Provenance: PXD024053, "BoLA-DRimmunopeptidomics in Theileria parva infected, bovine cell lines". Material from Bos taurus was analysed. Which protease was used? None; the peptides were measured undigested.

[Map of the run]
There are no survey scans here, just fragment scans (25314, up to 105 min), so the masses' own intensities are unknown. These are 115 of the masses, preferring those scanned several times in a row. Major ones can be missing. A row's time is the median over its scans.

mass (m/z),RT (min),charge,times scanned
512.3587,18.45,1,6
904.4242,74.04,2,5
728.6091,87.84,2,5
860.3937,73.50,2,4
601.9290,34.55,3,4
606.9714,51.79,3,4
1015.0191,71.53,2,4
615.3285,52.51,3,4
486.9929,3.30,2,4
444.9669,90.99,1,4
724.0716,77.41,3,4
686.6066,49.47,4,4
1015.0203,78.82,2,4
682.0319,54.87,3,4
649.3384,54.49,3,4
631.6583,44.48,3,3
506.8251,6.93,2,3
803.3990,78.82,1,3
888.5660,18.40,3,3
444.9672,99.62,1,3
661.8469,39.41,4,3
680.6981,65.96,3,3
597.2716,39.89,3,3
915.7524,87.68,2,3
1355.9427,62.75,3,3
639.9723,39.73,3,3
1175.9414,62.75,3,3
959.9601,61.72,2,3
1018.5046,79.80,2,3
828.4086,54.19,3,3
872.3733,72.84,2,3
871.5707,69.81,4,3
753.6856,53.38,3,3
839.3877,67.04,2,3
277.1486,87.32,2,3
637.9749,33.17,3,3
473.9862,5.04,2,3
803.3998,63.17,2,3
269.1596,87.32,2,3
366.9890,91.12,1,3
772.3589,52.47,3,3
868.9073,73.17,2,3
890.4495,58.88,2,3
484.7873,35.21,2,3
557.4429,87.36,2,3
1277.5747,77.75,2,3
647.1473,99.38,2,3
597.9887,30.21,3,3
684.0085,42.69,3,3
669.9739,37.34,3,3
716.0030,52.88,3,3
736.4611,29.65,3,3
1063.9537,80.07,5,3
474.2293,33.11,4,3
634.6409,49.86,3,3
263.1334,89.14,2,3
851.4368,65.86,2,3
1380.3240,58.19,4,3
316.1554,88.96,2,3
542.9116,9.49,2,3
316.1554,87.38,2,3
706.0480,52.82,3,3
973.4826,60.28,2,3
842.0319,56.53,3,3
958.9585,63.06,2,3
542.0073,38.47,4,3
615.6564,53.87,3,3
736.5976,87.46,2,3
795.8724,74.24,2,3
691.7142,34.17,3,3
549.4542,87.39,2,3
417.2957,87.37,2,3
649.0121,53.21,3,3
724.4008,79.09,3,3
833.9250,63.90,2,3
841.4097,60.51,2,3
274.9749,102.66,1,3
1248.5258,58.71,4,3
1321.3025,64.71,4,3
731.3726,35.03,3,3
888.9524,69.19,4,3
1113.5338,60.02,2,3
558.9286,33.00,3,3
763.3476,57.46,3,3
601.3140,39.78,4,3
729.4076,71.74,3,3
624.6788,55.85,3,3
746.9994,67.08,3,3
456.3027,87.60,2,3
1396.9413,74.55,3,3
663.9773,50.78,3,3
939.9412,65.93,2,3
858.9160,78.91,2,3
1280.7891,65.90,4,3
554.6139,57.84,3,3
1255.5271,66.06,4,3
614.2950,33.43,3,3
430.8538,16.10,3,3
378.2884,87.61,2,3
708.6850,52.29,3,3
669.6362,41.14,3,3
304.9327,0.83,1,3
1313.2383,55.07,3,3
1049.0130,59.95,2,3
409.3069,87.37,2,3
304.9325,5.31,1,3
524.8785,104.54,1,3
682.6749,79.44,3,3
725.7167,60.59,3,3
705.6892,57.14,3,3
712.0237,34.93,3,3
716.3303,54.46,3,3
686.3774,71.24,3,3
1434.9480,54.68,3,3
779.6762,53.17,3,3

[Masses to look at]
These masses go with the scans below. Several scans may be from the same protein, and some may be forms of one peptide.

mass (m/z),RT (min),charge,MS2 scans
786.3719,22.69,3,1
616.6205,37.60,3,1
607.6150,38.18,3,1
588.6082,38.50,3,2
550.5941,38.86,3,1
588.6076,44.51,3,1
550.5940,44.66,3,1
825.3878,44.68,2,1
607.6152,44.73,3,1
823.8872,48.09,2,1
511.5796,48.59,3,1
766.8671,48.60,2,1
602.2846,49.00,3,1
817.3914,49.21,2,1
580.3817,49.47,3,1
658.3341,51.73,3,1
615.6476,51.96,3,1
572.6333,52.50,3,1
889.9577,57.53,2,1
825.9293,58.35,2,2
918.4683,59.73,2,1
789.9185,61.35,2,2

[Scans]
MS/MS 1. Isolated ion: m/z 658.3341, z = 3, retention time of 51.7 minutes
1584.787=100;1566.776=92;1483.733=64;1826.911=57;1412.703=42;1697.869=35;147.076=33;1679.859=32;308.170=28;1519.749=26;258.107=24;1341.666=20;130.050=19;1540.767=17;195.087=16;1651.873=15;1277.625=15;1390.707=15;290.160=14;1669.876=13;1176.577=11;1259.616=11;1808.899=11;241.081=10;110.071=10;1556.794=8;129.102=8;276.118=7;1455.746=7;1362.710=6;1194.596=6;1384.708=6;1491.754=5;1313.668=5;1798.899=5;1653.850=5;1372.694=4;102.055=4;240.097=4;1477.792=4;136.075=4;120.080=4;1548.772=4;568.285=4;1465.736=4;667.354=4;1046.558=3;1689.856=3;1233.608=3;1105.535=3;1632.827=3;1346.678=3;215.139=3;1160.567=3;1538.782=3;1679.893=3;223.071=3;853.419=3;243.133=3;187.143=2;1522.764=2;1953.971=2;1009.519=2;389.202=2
Matched peaks:
147.076,y1 +Q
276.118,y2 +E
389.202,y3 +L
195.087,b2 +HG
308.170,b3 +L
568.285,b5 +PY
667.354,b6 +V
853.419,b8 +AD
1009.519,b9 +R
1194.596,b11 +QG
1341.666,b12 +F
1412.703,b13 +A
1483.733,b14 +A
1584.787,b15 +T
1697.869,b16 +L
1826.911,b17 +E
130.050,y1-NH3
258.107,y2-H2O
290.160,b3-H2O
1176.577,b11-H2O
1465.736,b14-H2O
1566.776,b15-H2O
1679.859,b16-H2O
1808.899,b17-H2O
1313.668,a12
1384.708,a13
1455.746,a14
1556.794,a15
1669.876,a16
187.143,int. TL-CO
215.139,int. TL
243.133,int. LE
102.055,immonium E
110.071,immonium H
120.080,immonium F
136.075,immonium Y
Suggested sequence: HGLPYVADRQGFAATLEQ (99%)
Protein: Ceramide glucosyltransferase (UGCG, Q08DR4)

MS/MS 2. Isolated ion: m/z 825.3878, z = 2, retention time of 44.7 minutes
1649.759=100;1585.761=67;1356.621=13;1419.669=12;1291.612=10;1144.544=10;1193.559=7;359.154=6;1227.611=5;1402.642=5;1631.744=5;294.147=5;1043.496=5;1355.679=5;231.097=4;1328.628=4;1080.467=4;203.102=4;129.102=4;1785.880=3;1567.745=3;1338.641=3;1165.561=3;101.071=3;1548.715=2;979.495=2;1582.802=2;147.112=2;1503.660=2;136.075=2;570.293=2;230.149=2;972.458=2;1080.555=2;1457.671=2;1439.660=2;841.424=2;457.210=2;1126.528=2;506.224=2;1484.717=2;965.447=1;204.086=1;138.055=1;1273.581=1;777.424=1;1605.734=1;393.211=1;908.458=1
Matched peaks:
147.112,y1 +K
294.147,y2 +M[+15.9949]
457.210,y3 +Y
570.293,y4 +L
841.424,y6 +RD
972.458,y7 +M
1043.496,y8 +A
1144.544,y9 +T
1291.612,y10 +F
1419.669,y11 +Q
1548.715,y12 +E
231.097,b2 +TE
359.154,b3 +Q
506.224,b4 +F
965.447,b8
1080.467,b9 +D
1193.559,b10 +L
1356.621,b11 +Y
1503.660,b12 +M[+15.9949]
129.102,y1-H2O
230.149,y2-CH4SO
393.211,y3-CH4SO
777.424,y6-CH4SO
908.458,y7-CH4SO
979.495,y8-CH4SO
1126.528,y9-H2O
1227.611,y10-CH4SO
1355.679,y11-CH4SO
1402.642,y11-NH3
1484.717,y12-CH4SO
1439.660,b12-CH4SO
203.102,a2
1165.561,a10
1328.628,a11
1649.759,precursor
101.071,immonium Q
136.075,immonium Y
Suggested sequence: TEQFTAMRDLYM[+15.9949]K (99%)
Protein: Ras-related protein Rap-1A (RAP1A, P62833) (or a close relative)

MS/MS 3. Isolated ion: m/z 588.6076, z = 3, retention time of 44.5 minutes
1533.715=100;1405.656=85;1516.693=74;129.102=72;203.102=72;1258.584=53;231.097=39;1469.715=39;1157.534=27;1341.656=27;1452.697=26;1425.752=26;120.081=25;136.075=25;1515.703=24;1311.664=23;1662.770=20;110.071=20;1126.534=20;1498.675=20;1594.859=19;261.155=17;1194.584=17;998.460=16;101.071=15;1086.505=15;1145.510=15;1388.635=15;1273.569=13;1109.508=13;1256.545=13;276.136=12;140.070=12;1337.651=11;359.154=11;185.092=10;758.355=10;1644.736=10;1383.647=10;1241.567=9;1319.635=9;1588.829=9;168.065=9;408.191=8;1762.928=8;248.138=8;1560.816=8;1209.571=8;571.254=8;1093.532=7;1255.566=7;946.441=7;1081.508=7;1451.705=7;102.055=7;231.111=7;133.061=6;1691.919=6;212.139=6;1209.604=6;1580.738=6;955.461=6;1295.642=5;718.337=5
Relative to scan 2, this peptide measures about 114.04 Da heavier. The peaks in common include scan 2's b2 and b3. Shifted by that mass: scan 2's y1 to 261.155 (y2 here), y2 to 408.191 (y3 here), y3 to 571.254 (y4 here), y6 to 955.461 (y7 here), y7 to 1086.505 (y8 here).
Matched peaks:
133.061,y1 +N
261.155,y2 +K
408.191,y3 +M[+15.9949]
571.254,y4 +Y
955.461,y7 +RDL
1086.505,y8 +M
1157.534,y9 +A
1258.584,y10 +T
1405.656,y11 +F
1533.715,y12 +Q
1662.770,y13 +E
231.097,b2 +TE
359.154,b3 +Q
1194.584,y10-CH4SO
1241.567,y10-NH3
1341.656,y11-CH4SO
1388.635,y11-NH3
1469.715,y12-CH4SO
1515.703,y12-H2O
1516.693,y12-NH3
758.355,y12-H2O++
1644.736,y13-H2O
203.102,a2
248.138,int. QF-CO
276.136,int. QF
101.071,immonium Q
102.055,immonium E
120.081,immonium F
136.075,immonium Y
Suggested sequence: TEQFTAMRDLYM[+15.9949]KN (99%)
Protein: Ras-related protein Rap-1A (RAP1A, P62833) (or a close relative)

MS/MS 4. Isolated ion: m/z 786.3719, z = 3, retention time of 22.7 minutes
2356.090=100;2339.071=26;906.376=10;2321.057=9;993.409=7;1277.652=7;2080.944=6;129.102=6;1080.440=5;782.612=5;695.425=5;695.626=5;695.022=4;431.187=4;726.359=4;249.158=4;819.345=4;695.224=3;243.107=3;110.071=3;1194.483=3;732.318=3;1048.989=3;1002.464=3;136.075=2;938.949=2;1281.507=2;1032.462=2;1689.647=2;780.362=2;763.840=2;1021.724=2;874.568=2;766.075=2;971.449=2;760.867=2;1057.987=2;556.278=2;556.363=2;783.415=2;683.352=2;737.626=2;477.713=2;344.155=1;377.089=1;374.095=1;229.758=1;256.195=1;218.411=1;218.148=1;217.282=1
Matched peaks:
243.107,y2 +HS
344.155,y3 +T
431.187,y4 +S
732.318,y7 +SDV
819.345,y8 +S
906.376,y9 +S
993.409,y10 +S
1080.440,y11 +S
1194.483,y12 +N
1281.507,y13 +S
2080.944,y20
1277.652,b11
726.359,b13++ +SS
1057.987,b20++
1032.462,y20-NH3++
760.867,b14-H2O++
1048.989,b20-H2O++
249.158,a2
780.362,precursor-H2O+++
110.071,immonium H
136.075,immonium Y
Suggested sequence: YIKRAQTTNSNSSSSSDVSTHS (99%)
Protein: CLIP-associating protein 1 (CLASP1, G3N2Y5)

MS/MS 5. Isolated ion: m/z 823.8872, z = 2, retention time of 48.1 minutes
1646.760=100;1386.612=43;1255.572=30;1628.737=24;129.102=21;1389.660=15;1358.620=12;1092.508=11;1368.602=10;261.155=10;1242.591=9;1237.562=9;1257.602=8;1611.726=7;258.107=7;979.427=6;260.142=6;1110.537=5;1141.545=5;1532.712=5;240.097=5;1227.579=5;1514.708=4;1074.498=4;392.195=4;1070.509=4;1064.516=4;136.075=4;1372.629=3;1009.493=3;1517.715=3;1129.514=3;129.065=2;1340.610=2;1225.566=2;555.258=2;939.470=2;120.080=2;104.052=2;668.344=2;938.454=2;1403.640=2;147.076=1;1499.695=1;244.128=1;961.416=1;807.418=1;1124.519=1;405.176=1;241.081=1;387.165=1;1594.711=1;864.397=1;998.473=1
Matched peaks:
261.155,y2 +KN
392.195,y3 +M
555.258,y4 +Y
668.344,y5 +L
939.470,y7 +RD
1070.509,y8 +M
1141.545,y9 +A
1242.591,y10 +T
1389.660,y11 +F
1517.715,y12 +Q
258.107,b2 +EQ
405.176,b3 +F
864.397,b7
979.427,b8 +D
1092.508,b9 +L
1255.572,b10 +Y
1386.612,b11 +M
1514.708,b12 +K
244.128,y2-NH3
1124.519,y9-NH3
1225.566,y10-NH3
1372.629,y11-NH3
1499.695,y12-H2O
240.097,b2-H2O
241.081,b2-NH3
387.165,b3-H2O
961.416,b8-H2O
1074.498,b9-H2O
1237.562,b10-H2O
1368.602,b11-H2O
1064.516,a9
1227.579,a10
1358.620,a11
1646.760,precursor
260.142,int. MK
104.052,immonium M
120.080,immonium F
136.075,immonium Y
Suggested sequence: EQFTAMRDLYMKN (99%)
Protein: Ras-related protein Rap-1A (RAP1A, P62833) (or a close relative)

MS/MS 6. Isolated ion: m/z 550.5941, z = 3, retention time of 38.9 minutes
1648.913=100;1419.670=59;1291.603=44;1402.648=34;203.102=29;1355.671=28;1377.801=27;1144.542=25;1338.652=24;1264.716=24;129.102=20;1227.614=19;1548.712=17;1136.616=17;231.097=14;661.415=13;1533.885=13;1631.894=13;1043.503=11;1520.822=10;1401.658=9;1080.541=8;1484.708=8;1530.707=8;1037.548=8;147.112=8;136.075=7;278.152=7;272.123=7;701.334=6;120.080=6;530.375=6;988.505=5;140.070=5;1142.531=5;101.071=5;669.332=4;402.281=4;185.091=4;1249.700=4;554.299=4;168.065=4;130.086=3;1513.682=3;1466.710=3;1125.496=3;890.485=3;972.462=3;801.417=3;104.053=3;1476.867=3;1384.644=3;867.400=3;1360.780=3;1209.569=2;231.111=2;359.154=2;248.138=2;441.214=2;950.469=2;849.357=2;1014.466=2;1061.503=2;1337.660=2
Same neutral mass as scan 2, at another charge, but 6 min earlier. A modification may sit on another residue here, which would move the fragments between the two sites. Shared peaks include scan 2's b3, y1, y7, y8, y9, y10, y11 and y12.
Matched peaks:
147.112,y1 +K
278.152,y2 +M
441.214,y3 +Y
554.299,y4 +L
669.332,y5 +D
972.462,y7 +M[+15.9949]R
1043.503,y8 +A
1144.542,y9 +T
1291.603,y10 +F
1419.670,y11 +Q
1548.712,y12 +E
231.097,b2 +TE
359.154,b3 +Q
129.102,y1-H2O
130.086,y1-NH3
1080.541,y9-CH4SO
1227.614,y10-CH4SO
1355.671,y11-CH4SO
1401.658,y11-H2O
1402.648,y11-NH3
701.334,y11-H2O++
1484.708,y12-CH4SO
1530.707,y12-H2O
203.102,a2
101.071,immonium Q
104.053,immonium M
120.080,immonium F
136.075,immonium Y
Suggested sequence: TEQFTAM[+15.9949]RDLYMK (99%)
Protein: Ras-related protein Rap-1A (RAP1A, P62833) (or a close relative)
Probable second peptide in the scan: DGVIKVFNDMKVRK [z=3] - b3 272.123, y3 402.281, y4 530.375, y5 661.415, y7 890.485, b9 988.505, y8 1037.548, y9 1136.616, y10 1264.716, y11 1377.801, y12 1476.867, y13 1533.885

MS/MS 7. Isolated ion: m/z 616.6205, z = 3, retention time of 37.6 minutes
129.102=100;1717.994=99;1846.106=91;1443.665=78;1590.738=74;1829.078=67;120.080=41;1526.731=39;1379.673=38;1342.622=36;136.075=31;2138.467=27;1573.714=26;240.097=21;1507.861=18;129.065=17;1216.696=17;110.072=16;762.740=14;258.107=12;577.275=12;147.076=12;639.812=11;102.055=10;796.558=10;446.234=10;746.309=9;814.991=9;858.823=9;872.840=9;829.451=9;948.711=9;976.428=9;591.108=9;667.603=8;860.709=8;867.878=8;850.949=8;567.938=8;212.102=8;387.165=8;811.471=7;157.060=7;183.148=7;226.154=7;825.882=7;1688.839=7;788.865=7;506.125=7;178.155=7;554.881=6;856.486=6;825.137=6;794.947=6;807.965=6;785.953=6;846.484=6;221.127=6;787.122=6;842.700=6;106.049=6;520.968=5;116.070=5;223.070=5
Against scan 5, this peptide measures about 201.08 Da heavier. The peaks in common include scan 5's b2. Moved by the same mass: that scan's y9 to 1342.622 (y11 here), y10 to 1443.665 (y12 here), y11 to 1590.738 (y13 here).
Matched peaks:
147.076,y1 +Q
446.234,y4 +KNG
577.275,y5 +M
1342.622,y11
1443.665,y12 +T
1590.738,y13 +F
258.107,b2 +EQ
129.065,y1-H2O
1379.673,y12-CH4SO
1526.731,y13-CH4SO
1573.714,y13-NH3
240.097,b2-H2O
387.165,b3-H2O
102.055,a1
120.080,immonium F
136.075,immonium Y
Suggested sequence: EQFTAM[+15.9949]RDLYMKNGQ (85%)
Protein: Ras-related protein Rap-1A (RAP1A, P62833) (or a close relative)

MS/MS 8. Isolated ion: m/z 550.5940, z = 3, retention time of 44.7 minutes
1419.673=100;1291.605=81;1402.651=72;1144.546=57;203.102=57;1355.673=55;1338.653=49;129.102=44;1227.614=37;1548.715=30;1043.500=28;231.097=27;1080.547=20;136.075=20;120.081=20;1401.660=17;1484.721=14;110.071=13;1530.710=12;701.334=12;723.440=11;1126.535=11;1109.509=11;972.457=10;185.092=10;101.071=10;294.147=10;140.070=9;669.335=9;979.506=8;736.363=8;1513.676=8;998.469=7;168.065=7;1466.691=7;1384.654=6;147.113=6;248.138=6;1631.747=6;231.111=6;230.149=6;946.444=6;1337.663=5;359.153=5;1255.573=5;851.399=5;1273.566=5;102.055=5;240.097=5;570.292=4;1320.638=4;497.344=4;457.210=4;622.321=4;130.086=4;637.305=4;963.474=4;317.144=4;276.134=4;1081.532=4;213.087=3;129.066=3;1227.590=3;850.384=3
Same precursor as scan 6, but 6 min later. A modification may sit on another residue here, which would move the fragments between the two sites. Recurring here: scan 6's b3, y1, y7, y8, y9, y10, y11 and y12.
Matched peaks:
147.113,y1 +K
294.147,y2 +M[+15.9949]
457.210,y3 +Y
570.292,y4 +L
972.457,y7 +MRD
1043.500,y8 +A
1144.546,y9 +T
1291.605,y10 +F
1419.673,y11 +Q
1548.715,y12 +E
231.097,b2 +TE
359.153,b3 +Q
129.102,y1-H2O
130.086,y1-NH3
230.149,y2-CH4SO
979.506,y8-CH4SO
1080.547,y9-CH4SO
1126.535,y9-H2O
1227.614,y10-CH4SO
637.305,y10-H2O++
1355.673,y11-CH4SO
1401.660,y11-H2O
1402.651,y11-NH3
701.334,y11-H2O++
1484.721,y12-CH4SO
1530.710,y12-H2O
213.087,b2-H2O
203.102,a2
248.138,int. QF-CO
276.134,int. QF
101.071,immonium Q
102.055,immonium E
120.081,immonium F
136.075,immonium Y
Suggested sequence: TEQFTAMRDLYM[+15.9949]K (99%)
Protein: Ras-related protein Rap-1A (RAP1A, P62833) (or a close relative)

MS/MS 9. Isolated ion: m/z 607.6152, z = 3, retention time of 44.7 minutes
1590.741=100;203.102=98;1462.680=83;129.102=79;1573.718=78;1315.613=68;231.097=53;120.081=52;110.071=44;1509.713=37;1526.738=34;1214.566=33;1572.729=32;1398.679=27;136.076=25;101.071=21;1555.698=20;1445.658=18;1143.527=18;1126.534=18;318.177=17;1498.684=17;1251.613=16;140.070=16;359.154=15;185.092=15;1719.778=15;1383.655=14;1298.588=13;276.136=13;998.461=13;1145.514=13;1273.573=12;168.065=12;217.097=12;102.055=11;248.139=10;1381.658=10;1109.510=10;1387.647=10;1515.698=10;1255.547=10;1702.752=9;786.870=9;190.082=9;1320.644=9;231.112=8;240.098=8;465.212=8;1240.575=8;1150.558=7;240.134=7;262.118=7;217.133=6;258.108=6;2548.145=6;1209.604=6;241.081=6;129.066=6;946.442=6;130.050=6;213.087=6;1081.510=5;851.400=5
Compared with scan 3, this peptide measures about 57.02 Da heavier. The peaks in common include scan 3's b2 and b3. Moved by the same mass: scan 3's y1 to 190.082 (y2 here), y2 to 318.177 (y3 here), y3 to 465.212 (y4 here), y8 to 1143.527 (y9 here), y9 to 1214.566 (y10 here).
Matched peaks:
190.082,y2 +NG
318.177,y3 +K
465.212,y4 +M[+15.9949]
1143.527,y9
1214.566,y10 +A
1315.613,y11 +T
1462.680,y12 +F
1590.741,y13 +Q
1719.778,y14 +E
231.097,b2 +TE
359.154,b3 +Q
1251.613,y11-CH4SO
1298.588,y11-NH3
1398.679,y12-CH4SO
1445.658,y12-NH3
1526.738,y13-CH4SO
1572.729,y13-H2O
1573.718,y13-NH3
786.870,y13-H2O++
1702.752,y14-NH3
213.087,b2-H2O
203.102,a2
240.098,int. EQ-H2O
248.139,int. QF-CO
258.108,int. EQ
276.136,int. QF
101.071,immonium Q
102.055,immonium E
120.081,immonium F
136.076,immonium Y
Suggested sequence: TEQFTAMRDLYM[+15.9949]KNG (98%)
Protein: Ras-related protein Rap-1A (RAP1A, P62833) (or a close relative)

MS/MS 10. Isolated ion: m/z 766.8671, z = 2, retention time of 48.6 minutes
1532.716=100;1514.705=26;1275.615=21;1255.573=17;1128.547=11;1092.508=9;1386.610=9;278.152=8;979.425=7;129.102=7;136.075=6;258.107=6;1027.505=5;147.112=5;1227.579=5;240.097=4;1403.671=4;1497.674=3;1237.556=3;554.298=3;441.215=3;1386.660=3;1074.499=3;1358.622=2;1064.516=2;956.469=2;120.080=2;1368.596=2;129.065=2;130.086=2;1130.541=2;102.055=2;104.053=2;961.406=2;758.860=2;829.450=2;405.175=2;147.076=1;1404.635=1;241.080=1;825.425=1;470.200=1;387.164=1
Relative to scan 5, this peptide measures about 114.04 Da lighter. The peaks in common include scan 5's b2, b3, b8, b9, b10 and b11. Shifted by that mass: that scan's y2 to 147.112 (y1 here), y3 to 278.152 (y2 here), y4 to 441.215 (y3 here), y5 to 554.298 (y4 here), y7 to 825.425 (y6 here).
Matched peaks:
147.112,y1 +K
278.152,y2 +M
441.215,y3 +Y
554.298,y4 +L
825.425,y6 +RD
956.469,y7 +M
1027.505,y8 +A
1128.547,y9 +T
1275.615,y10 +F
1403.671,y11 +Q
258.107,b2 +EQ
405.175,b3 +F
979.425,b8
1092.508,b9 +L
1255.573,b10 +Y
1386.610,b11 +M
129.102,y1-H2O
130.086,y1-NH3
1386.660,y11-NH3
240.097,b2-H2O
241.080,b2-NH3
387.164,b3-H2O
961.406,b8-H2O
1074.499,b9-H2O
1237.556,b10-H2O
1368.596,b11-H2O
102.055,a1
1064.516,a9
1227.579,a10
1358.622,a11
1532.716,precursor
104.053,immonium M
120.080,immonium F
136.075,immonium Y
Suggested sequence: EQFTAMRDLYMK (99%)
Protein: Ras-related protein Rap-1A (RAP1A, P62833) (or a close relative)

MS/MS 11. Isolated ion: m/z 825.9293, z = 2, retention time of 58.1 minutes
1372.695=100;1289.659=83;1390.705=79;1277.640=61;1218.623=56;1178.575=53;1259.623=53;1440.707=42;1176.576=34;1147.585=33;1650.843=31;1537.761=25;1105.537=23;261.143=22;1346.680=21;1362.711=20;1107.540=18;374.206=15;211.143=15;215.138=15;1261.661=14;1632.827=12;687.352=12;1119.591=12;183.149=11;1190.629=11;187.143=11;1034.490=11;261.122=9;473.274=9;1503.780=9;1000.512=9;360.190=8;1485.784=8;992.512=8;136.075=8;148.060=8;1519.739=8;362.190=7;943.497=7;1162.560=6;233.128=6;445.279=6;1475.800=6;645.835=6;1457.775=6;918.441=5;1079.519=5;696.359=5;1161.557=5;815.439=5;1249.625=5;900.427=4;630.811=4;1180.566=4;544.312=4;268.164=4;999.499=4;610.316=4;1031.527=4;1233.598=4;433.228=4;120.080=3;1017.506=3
Matched peaks:
148.060,y1 +E
261.143,y2 +L
362.190,y3 +T
433.228,y4 +A
992.512,y9
1107.540,y10 +D
1178.575,y11 +A
1277.640,y12 +V
1440.707,y13 +Y
1537.761,y14 +P
211.143,b2 +LP
374.206,b3 +Y
473.274,b4 +V
544.312,b5 +A
815.439,b7 +DR
943.497,b8 +Q
1000.512,b9 +G
1147.585,b10 +F
1218.623,b11 +A
1289.659,b12 +A
1390.705,b13 +T
1503.780,b14 +L
1161.557,y11-NH3
1259.623,y12-H2O
630.811,y12-NH3++
1519.739,y14-H2O
1372.695,b13-H2O
1485.784,b14-H2O
183.149,a2
445.279,a4
1119.591,a10
1190.629,a11
1261.661,a12
1362.711,a13
1475.800,a14
1650.843,precursor
187.143,int. TL-CO
215.138,int. TL
233.128,int. PY-CO
261.122,int. PY
360.190,int. PYV
120.080,immonium F
136.075,immonium Y
1162.560,y11-NH3 M+1
Suggested sequence: LPYVADRQGFAATLE (99%)
Protein: Ceramide glucosyltransferase (UGCG, Q08DR4)

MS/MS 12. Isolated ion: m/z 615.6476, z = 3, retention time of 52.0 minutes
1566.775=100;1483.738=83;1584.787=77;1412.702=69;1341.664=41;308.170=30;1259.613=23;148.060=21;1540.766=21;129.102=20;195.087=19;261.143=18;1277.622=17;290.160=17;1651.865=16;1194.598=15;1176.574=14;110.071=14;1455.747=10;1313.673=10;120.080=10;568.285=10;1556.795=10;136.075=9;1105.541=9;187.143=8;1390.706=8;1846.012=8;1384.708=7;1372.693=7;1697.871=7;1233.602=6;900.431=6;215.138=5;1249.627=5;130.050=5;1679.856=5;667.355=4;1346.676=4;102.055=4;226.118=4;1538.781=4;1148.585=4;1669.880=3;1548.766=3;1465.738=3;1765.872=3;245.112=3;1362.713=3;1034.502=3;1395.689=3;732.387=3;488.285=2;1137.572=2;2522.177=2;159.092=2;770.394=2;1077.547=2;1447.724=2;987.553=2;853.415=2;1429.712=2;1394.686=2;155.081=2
Against scan 1, the neutral mass is about 128.06 Da lighter. The peaks in common include that scan's b6, b8, b11, b12, b13, b14, b15 and b16. Shifted by that mass: that scan's y2 to 148.060 (y1 here), y3 to 261.143 (y2 here).
Matched peaks:
148.060,y1 +E
261.143,y2 +L
195.087,b2 +HG
308.170,b3 +L
568.285,b5 +PY
667.355,b6 +V
853.415,b8 +AD
1137.572,b10 +RQ
1194.598,b11 +G
1341.664,b12 +F
1412.702,b13 +A
1483.738,b14 +A
1584.787,b15 +T
1697.871,b16 +L
130.050,y1-H2O
290.160,b3-H2O
1394.686,b13-H2O
1465.738,b14-H2O
1566.775,b15-H2O
1679.856,b16-H2O
1313.673,a12
1384.708,a13
1455.747,a14
1556.795,a15
1669.880,a16
187.143,int. TL-CO
215.138,int. TL
102.055,immonium E
110.071,immonium H
120.080,immonium F
136.075,immonium Y
1395.689,b13-H2O M+1
Suggested sequence: HGLPYVADRQGFAATLE (99%)
Protein: Ceramide glucosyltransferase (UGCG, Q08DR4)

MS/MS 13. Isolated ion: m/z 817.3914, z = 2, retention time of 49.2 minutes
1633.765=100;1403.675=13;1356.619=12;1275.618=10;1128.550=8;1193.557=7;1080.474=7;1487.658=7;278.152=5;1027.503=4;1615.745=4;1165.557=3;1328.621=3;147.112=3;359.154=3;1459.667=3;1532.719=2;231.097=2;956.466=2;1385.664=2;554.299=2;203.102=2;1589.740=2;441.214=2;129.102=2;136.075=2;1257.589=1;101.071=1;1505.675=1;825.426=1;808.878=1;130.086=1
Relative to scan 8, the neutral mass is about 15.99 Da lighter. Recurring here: scan 8's b2, b3 and y1. Shifted by that mass: scan 8's y2 to 278.152, y3 to 441.214, y4 to 554.299, y7 to 956.466, y8 to 1027.503.
Matched peaks:
147.112,y1 +K
278.152,y2 +M
441.214,y3 +Y
554.299,y4 +L
825.426,y6 +RD
956.466,y7 +M
1027.503,y8 +A
1128.550,y9 +T
1275.618,y10 +F
1403.675,y11 +Q
1532.719,y12 +E
231.097,b2 +TE
359.154,b3 +Q
1080.474,b9
1193.557,b10 +L
1356.619,b11 +Y
1487.658,b12 +M
129.102,y1-H2O
130.086,y1-NH3
1385.664,y11-H2O
203.102,a2
1165.557,a10
1328.621,a11
1459.667,a12
808.878,precursor-NH3++
1633.765,precursor
101.071,immonium Q
136.075,immonium Y
Suggested sequence: TEQFTAMRDLYMK (99%)
Protein: Ras-related protein Rap-1A (RAP1A, P62833) (or a close relative)

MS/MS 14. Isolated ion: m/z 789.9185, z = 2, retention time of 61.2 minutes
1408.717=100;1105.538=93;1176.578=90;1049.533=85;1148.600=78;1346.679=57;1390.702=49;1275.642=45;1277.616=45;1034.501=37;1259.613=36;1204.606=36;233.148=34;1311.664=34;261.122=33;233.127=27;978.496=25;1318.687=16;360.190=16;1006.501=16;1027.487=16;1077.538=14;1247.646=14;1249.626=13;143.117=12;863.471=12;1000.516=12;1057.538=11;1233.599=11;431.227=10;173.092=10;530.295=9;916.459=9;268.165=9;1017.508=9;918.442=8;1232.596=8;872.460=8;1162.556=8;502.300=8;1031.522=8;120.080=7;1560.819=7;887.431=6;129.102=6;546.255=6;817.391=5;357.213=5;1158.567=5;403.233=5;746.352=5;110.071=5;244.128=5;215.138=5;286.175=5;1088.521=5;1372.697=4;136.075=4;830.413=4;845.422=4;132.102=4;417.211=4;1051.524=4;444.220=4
Matched peaks:
132.102,y1 +L
233.148,y2 +T
863.471,y8
978.496,y9 +D
1049.533,y10 +A
1148.600,y11 +V
1311.664,y12 +Y
1408.717,y13 +P
268.165,b3 +GLP
431.227,b4 +Y
530.295,b5 +V
872.460,b8 +ADR
1000.516,b9 +Q
1057.538,b10 +G
1204.606,b11 +F
1275.642,b12 +A
1346.679,b13 +A
215.138,y2-H2O
286.175,y3-H2O
357.213,y4-H2O
1031.522,y10-H2O
1390.702,y13-H2O
143.117,a2
403.233,a4
502.300,a5
1247.646,a12
1318.687,a13
173.092,int. AT
233.127,int. PY-CO
244.128,int. AAT
261.122,int. PY
360.190,int. PYV
546.255,int. PYVAD
120.080,immonium F
136.075,immonium Y
Suggested sequence: GLPYVADRQGFAATL (99%)
Protein: Ceramide glucosyltransferase (UGCG, Q08DR4)

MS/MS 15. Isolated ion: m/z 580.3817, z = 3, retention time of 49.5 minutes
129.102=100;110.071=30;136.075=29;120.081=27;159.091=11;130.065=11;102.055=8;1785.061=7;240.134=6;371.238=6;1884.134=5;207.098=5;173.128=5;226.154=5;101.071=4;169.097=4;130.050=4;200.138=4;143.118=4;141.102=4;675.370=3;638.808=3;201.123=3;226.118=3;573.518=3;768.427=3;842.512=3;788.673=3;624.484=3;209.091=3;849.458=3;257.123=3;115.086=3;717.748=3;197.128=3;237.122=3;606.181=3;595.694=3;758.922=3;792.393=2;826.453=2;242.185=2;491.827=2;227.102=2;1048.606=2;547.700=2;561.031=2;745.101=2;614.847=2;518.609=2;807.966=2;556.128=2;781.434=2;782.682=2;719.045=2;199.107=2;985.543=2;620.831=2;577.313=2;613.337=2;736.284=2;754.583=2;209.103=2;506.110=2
Matched peaks: none
Suggested sequence: unassigned

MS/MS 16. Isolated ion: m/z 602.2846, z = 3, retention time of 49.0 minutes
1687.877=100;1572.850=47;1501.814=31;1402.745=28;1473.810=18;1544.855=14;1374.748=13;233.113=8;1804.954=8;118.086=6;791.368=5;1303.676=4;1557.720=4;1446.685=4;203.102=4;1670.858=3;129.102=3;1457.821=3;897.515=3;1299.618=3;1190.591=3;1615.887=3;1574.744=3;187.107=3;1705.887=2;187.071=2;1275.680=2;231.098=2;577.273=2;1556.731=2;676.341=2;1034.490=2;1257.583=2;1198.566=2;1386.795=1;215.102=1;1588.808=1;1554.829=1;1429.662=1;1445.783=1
Against scan 9, this peptide measures about 15.99 Da lighter. Recurring here: that scan's b2. Moved by the same mass: scan 9's y10 to 1198.566, y11 to 1299.618, y12 to 1446.685, y13 to 1574.744.
Matched peaks:
1198.566,y10
1299.618,y11 +T
1446.685,y12 +F
1574.744,y13 +Q
231.098,b2 +TE
1429.662,y12-NH3
1556.731,y13-H2O
1557.720,y13-NH3
203.102,a2
Suggested sequence: TEQFTAMRDLYMKNG (90%)
Protein: Ras-related protein Rap-1A (RAP1A, P62833) (or a close relative)
Probable second peptide in the scan: DGRFTVDKDRLVVADV [z=3] - y1 118.086, y2 233.113, b5 577.273, b6 676.341, b7 791.368, b9 1034.490, b10 1190.591, b11 1303.676, b12 1402.745, b13 1501.814, b14 1572.850, b15 1687.877

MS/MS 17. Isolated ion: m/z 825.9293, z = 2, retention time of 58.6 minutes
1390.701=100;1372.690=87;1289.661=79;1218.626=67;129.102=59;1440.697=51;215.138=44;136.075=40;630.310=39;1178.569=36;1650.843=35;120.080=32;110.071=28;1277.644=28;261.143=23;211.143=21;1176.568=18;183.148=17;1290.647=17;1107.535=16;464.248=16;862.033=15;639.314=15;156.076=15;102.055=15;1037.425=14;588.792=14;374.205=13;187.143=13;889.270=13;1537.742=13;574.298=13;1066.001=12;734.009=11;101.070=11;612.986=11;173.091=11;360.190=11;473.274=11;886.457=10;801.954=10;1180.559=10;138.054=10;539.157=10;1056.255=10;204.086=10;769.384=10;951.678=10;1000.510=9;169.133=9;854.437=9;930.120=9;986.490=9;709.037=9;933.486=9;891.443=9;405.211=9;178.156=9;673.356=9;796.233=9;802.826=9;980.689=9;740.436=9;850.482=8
Same precursor as scan 11. Shared peaks include that scan's b12, b13, y2, y10, y11, y12, y13 and y14.
Matched peaks:
261.143,y2 +LE
1107.535,y10
1178.569,y11 +A
1277.644,y12 +V
639.314,y12++
1440.697,y13 +Y
1537.742,y14 +P
769.384,y14++
211.143,b2 +LP
374.205,b3 +Y
473.274,b4 +V
1000.510,b9
574.298,b10++ +F
1218.626,b11 +A
1289.661,b12 +A
1390.701,b13 +T
630.310,y12-H2O++
1372.690,b13-H2O
183.148,a2
1650.843,precursor
173.091,int. AT
187.143,int. TL-CO
215.138,int. TL
360.190,int. PYV
101.070,immonium Q
102.055,immonium E
120.080,immonium F
136.075,immonium Y
Suggested sequence: LPYVADRQGFAATLE (99%)
Protein: Ceramide glucosyltransferase (UGCG, Q08DR4)

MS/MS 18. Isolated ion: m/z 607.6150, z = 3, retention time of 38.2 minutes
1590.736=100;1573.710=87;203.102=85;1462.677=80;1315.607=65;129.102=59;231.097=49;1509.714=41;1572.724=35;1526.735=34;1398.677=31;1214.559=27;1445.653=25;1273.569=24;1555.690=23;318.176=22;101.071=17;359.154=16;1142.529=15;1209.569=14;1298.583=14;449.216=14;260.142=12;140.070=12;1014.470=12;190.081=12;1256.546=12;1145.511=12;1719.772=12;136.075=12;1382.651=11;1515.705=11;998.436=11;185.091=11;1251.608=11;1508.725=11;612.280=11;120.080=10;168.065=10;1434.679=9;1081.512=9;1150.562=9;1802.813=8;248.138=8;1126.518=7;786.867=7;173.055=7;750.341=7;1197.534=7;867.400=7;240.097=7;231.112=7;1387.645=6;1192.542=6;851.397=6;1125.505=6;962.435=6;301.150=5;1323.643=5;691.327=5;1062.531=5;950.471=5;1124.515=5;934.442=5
The same precursor as scan 9, but 7 min earlier. A modification may sit on another residue here, which would move the fragments between the two sites. The peaks in common include that scan's b3, y2, y3, y10, y11, y12, y13 and y14.
Matched peaks:
190.081,y2 +NG
318.176,y3 +K
449.216,y4 +M
612.280,y5 +Y
1214.559,y10
1315.607,y11 +T
1462.677,y12 +F
1590.736,y13 +Q
1719.772,y14 +E
231.097,b2 +TE
359.154,b3 +Q
173.055,y2-NH3
301.150,y3-NH3
1125.505,y9-H2O
1150.562,y10-CH4SO
1197.534,y10-NH3
1251.608,y11-CH4SO
1298.583,y11-NH3
1398.677,y12-CH4SO
1445.653,y12-NH3
1526.735,y13-CH4SO
1572.724,y13-H2O
1573.710,y13-NH3
786.867,y13-H2O++
203.102,a2
260.142,int. MK
101.071,immonium Q
120.080,immonium F
136.075,immonium Y
1126.518,y9-H2O M+1
Suggested sequence: TEQFTAM[+15.9949]RDLYMKNG (99%)
Protein: Ras-related protein Rap-1A (RAP1A, P62833) (or a close relative)

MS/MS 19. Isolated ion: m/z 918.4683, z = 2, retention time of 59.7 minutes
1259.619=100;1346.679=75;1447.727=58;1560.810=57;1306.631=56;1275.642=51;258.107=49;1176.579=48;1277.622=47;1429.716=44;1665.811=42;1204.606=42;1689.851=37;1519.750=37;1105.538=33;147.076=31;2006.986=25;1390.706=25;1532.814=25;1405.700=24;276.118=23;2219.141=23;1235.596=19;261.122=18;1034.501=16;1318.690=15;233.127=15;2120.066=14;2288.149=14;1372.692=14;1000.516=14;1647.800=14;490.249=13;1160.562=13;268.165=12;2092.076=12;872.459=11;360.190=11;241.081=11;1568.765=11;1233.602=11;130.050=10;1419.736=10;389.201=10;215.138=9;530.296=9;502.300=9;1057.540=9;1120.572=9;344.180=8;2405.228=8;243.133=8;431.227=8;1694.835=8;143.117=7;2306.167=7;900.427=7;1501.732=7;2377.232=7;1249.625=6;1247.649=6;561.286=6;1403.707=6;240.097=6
Against scan 1, this peptide measures about 137.06 Da lighter. Shared peaks include scan 1's y1, y2 and y3. Shifted by that mass: scan 1's b5 to 431.227 (b4 here), b6 to 530.296 (b5 here), b9 to 872.459 (b8 here), b11 to 1057.540 (b10 here), b12 to 1204.606 (b11 here).
Matched peaks:
147.076,y1 +Q
276.118,y2 +E
389.201,y3 +L
490.249,y4 +T
561.286,y5 +A
1120.572,y10
1235.596,y11 +D
1306.631,y12 +A
1405.700,y13 +V
1568.765,y14 +Y
1665.811,y15 +P
268.165,b3 +GLP
431.227,b4 +Y
530.296,b5 +V
872.459,b8 +ADR
1000.516,b9 +Q
1057.540,b10 +G
1204.606,b11 +F
1275.642,b12 +A
1346.679,b13 +A
1447.727,b14 +T
1560.810,b15 +L
1689.851,b16 +E
130.050,y1-NH3
258.107,y2-H2O
1647.800,y15-H2O
1429.716,b14-H2O
143.117,a2
502.300,a5
1247.649,a12
1318.690,a13
1419.736,a14
1532.814,a15
215.138,int. TL
233.127,int. PY-CO
243.133,int. LE
261.122,int. PY
344.180,int. TLE
360.190,int. PYV
Suggested sequence: GLPYVADRQGFAATLEQ (99%)
Protein: Ceramide glucosyltransferase (UGCG, Q08DR4)

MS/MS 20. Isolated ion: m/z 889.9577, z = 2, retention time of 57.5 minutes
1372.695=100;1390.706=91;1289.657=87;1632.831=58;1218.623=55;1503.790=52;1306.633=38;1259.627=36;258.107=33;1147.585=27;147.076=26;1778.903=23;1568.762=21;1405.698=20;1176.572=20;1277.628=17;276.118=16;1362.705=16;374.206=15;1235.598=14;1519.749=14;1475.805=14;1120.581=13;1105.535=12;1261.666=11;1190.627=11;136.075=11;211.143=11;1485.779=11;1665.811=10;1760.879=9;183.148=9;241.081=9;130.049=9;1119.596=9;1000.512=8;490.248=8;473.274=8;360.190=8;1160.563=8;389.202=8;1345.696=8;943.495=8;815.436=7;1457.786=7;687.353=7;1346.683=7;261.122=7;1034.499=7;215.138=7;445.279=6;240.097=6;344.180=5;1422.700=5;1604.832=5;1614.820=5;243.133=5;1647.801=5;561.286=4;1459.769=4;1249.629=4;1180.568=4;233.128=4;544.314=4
Compared with scan 19, the neutral mass is about 57.02 Da lighter. Recurring here: scan 19's y3, y4, y5, y11, y12, y13, y14 and y15. Shifted by that mass: scan 19's b3 to 211.143 (b2 here), b4 to 374.206 (b3 here), b5 to 473.274 (b4 here), b8 to 815.436 (b7 here), b9 to 943.495 (b8 here).
Matched peaks:
147.076,y1 +Q
276.118,y2 +E
389.202,y3 +L
490.248,y4 +T
561.286,y5 +A
1235.598,y11
1306.633,y12 +A
1405.698,y13 +V
1568.762,y14 +Y
1665.811,y15 +P
211.143,b2 +LP
374.206,b3 +Y
473.274,b4 +V
544.314,b5 +A
815.436,b7 +DR
943.495,b8 +Q
1000.512,b9 +G
1147.585,b10 +F
1218.623,b11 +A
1289.657,b12 +A
1390.706,b13 +T
1503.790,b14 +L
1632.831,b15 +E
130.049,y1-NH3
258.107,y2-H2O
1647.801,y15-H2O
1372.695,b13-H2O
1485.779,b14-H2O
1614.820,b15-H2O
183.148,a2
445.279,a4
1119.596,a10
1190.627,a11
1261.666,a12
1362.705,a13
1604.832,a15
1778.903,precursor
215.138,int. TL
233.128,int. PY-CO
243.133,int. LE
261.122,int. PY
344.180,int. TLE
360.190,int. PYV
136.075,immonium Y
Suggested sequence: LPYVADRQGFAATLEQ (99%)
Protein: Ceramide glucosyltransferase (UGCG, Q08DR4)

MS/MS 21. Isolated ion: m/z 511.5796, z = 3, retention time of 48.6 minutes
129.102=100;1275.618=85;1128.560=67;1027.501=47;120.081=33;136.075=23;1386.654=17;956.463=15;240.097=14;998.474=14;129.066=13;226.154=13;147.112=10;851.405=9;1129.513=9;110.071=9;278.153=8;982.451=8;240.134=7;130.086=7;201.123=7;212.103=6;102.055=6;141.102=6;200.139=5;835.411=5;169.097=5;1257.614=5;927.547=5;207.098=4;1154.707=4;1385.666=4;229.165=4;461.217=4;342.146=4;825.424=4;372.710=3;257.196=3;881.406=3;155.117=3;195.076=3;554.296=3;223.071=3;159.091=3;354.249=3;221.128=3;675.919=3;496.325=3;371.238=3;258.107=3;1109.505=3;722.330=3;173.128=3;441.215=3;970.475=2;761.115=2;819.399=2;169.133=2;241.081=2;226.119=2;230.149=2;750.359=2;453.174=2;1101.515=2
The same neutral mass as scan 10, at another charge and at about the same time. The peaks in common include that scan's y2, y3, y4, y6, y7, y8, y9 and y10.
Matched peaks:
147.112,y1 +K
278.153,y2 +M
441.215,y3 +Y
554.296,y4 +L
825.424,y6 +RD
956.463,y7 +M
1027.501,y8 +A
1128.560,y9 +T
1275.618,y10 +F
258.107,b2 +EQ
129.102,y1-H2O
130.086,y1-NH3
1257.614,y10-H2O
1385.666,y11-H2O
1386.654,y11-NH3
240.097,b2-H2O
241.081,b2-NH3
102.055,a1
120.081,immonium F
136.075,immonium Y
Suggested sequence: EQFTAMRDLYMK (99%)
Protein: Ras-related protein Rap-1A (RAP1A, P62833) (or a close relative)

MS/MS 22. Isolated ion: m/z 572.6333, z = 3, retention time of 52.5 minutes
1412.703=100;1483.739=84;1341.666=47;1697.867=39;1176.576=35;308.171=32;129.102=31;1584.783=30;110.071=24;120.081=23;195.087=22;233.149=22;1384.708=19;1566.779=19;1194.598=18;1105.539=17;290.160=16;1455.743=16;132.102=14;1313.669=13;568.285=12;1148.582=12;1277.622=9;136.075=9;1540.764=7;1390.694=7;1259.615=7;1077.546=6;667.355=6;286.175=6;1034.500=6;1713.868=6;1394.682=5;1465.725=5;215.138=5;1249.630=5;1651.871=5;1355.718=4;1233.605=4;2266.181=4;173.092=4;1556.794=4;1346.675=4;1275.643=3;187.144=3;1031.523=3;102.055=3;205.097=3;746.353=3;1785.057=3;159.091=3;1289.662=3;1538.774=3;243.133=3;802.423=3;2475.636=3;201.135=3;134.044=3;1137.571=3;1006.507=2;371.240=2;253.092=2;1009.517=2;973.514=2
Against scan 12, the neutral mass is about 129.04 Da lighter. Shared peaks include that scan's b5, b6, b10, b11, b12, b13, b14 and b15. Moved by the same mass: scan 12's y2 to 132.102 (y1 here).
Matched peaks:
132.102,y1 +L
233.149,y2 +T
195.087,b2 +HG
308.171,b3 +L
568.285,b5 +PY
667.355,b6 +V
1009.517,b9 +ADR
1137.571,b10 +Q
1194.598,b11 +G
1341.666,b12 +F
1412.703,b13 +A
1483.739,b14 +A
1584.783,b15 +T
215.138,y2-H2O
286.175,y3-H2O
1031.523,y10-H2O
290.160,b3-H2O
1394.682,b13-H2O
1465.725,b14-H2O
1566.779,b15-H2O
1313.669,a12
1384.708,a13
1455.743,a14
1556.794,a15
173.092,int. AT
205.097,int. GF
110.071,immonium H
120.081,immonium F
136.075,immonium Y
Suggested sequence: HGLPYVADRQGFAATL (99%)
Protein: Ceramide glucosyltransferase (UGCG, Q08DR4)

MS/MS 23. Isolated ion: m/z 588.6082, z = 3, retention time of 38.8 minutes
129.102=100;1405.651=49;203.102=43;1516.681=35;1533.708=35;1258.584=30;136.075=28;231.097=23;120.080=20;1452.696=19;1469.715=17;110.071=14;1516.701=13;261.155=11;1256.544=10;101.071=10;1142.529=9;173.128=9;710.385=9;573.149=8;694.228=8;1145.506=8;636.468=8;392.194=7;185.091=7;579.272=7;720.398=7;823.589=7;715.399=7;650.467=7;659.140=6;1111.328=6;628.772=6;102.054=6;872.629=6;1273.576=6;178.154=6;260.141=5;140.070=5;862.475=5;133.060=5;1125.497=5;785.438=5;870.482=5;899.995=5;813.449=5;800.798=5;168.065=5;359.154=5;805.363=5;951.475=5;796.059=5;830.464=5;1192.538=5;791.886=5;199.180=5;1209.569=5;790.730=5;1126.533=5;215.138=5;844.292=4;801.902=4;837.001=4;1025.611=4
The same precursor as scan 3, but 6 min earlier. A modification may sit on another residue here, which would move the fragments between the two sites. The peaks in common include that scan's b2, b3, y1, y2, y10, y11 and y12.
Matched peaks:
133.060,y1 +N
261.155,y2 +K
392.194,y3 +M
579.272,y9++
1258.584,y10 +T
1405.651,y11 +F
1533.708,y12 +Q
231.097,b2 +TE
359.154,b3 +Q
1469.715,y12-CH4SO
1516.681,y12-NH3
203.102,a2
101.071,immonium Q
102.054,immonium E
120.080,immonium F
136.075,immonium Y
Suggested sequence: TEQFTAM[+15.9949]RDLYMKN (95%); else TEQFTAMRDLYM[+15.9949]KN (5%)
Same sequence; the site is what is uncertain.
Protein: Ras-related protein Rap-1A (RAP1A, P62833) (or a close relative)

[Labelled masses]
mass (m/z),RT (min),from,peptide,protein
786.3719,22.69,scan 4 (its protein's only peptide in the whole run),YIKRAQTTNSNSSSSSDVSTHS,CLASP1 (rests on one peptide)
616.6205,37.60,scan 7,EQFTAM[+15.9949]RDLYMKNGQ,RAP1A (or a close relative)
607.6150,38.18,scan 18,TEQFTAM[+15.9949]RDLYMKNG,RAP1A (or a close relative)
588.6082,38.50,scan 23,TEQFTAM[+15.9949]RDLYMKN (site uncertain),RAP1A (or a close relative)
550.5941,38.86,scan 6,TEQFTAM[+15.9949]RDLYMK,RAP1A (or a close relative)
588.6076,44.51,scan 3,TEQFTAMRDLYM[+15.9949]KN,RAP1A (or a close relative)
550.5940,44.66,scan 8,TEQFTAMRDLYM[+15.9949]K,RAP1A (or a close relative)
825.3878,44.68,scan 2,TEQFTAMRDLYM[+15.9949]K,RAP1A (or a close relative)
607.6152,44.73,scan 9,TEQFTAMRDLYM[+15.9949]KNG,RAP1A (or a close relative)
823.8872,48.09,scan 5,EQFTAMRDLYMKN,RAP1A (or a close relative)
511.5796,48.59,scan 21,EQFTAMRDLYMK,RAP1A (or a close relative)
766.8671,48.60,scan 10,EQFTAMRDLYMK,RAP1A (or a close relative)
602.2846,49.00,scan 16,TEQFTAMRDLYMKNG,RAP1A (or a close relative)
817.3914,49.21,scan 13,TEQFTAMRDLYMK,RAP1A (or a close relative)
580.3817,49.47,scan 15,unassigned,-
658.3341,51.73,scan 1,HGLPYVADRQGFAATLEQ,UGCG
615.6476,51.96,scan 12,HGLPYVADRQGFAATLE,UGCG
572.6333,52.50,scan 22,HGLPYVADRQGFAATL,UGCG
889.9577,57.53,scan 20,LPYVADRQGFAATLEQ,UGCG
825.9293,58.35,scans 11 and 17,LPYVADRQGFAATLE,UGCG
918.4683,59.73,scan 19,GLPYVADRQGFAATLEQ,UGCG
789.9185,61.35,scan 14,GLPYVADRQGFAATL,UGCG

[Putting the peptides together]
- Scans 1, 11, 12, 14, 17, 19, 20 and 22: 7 peptides of Ceramide glucosyltransferase (UGCG, Q08DR4). These scans cover residues 169-186 of its 394 residues.
- Scans 2, 3, 5, 6, 7, 8, 9, 10, 13, 16, 18, 21 and 23: 6 peptides of Ras-related protein Rap-1A (RAP1A, P62833). These scans cover residues 61-76 of its 184 residues. Each could also come from a close relative.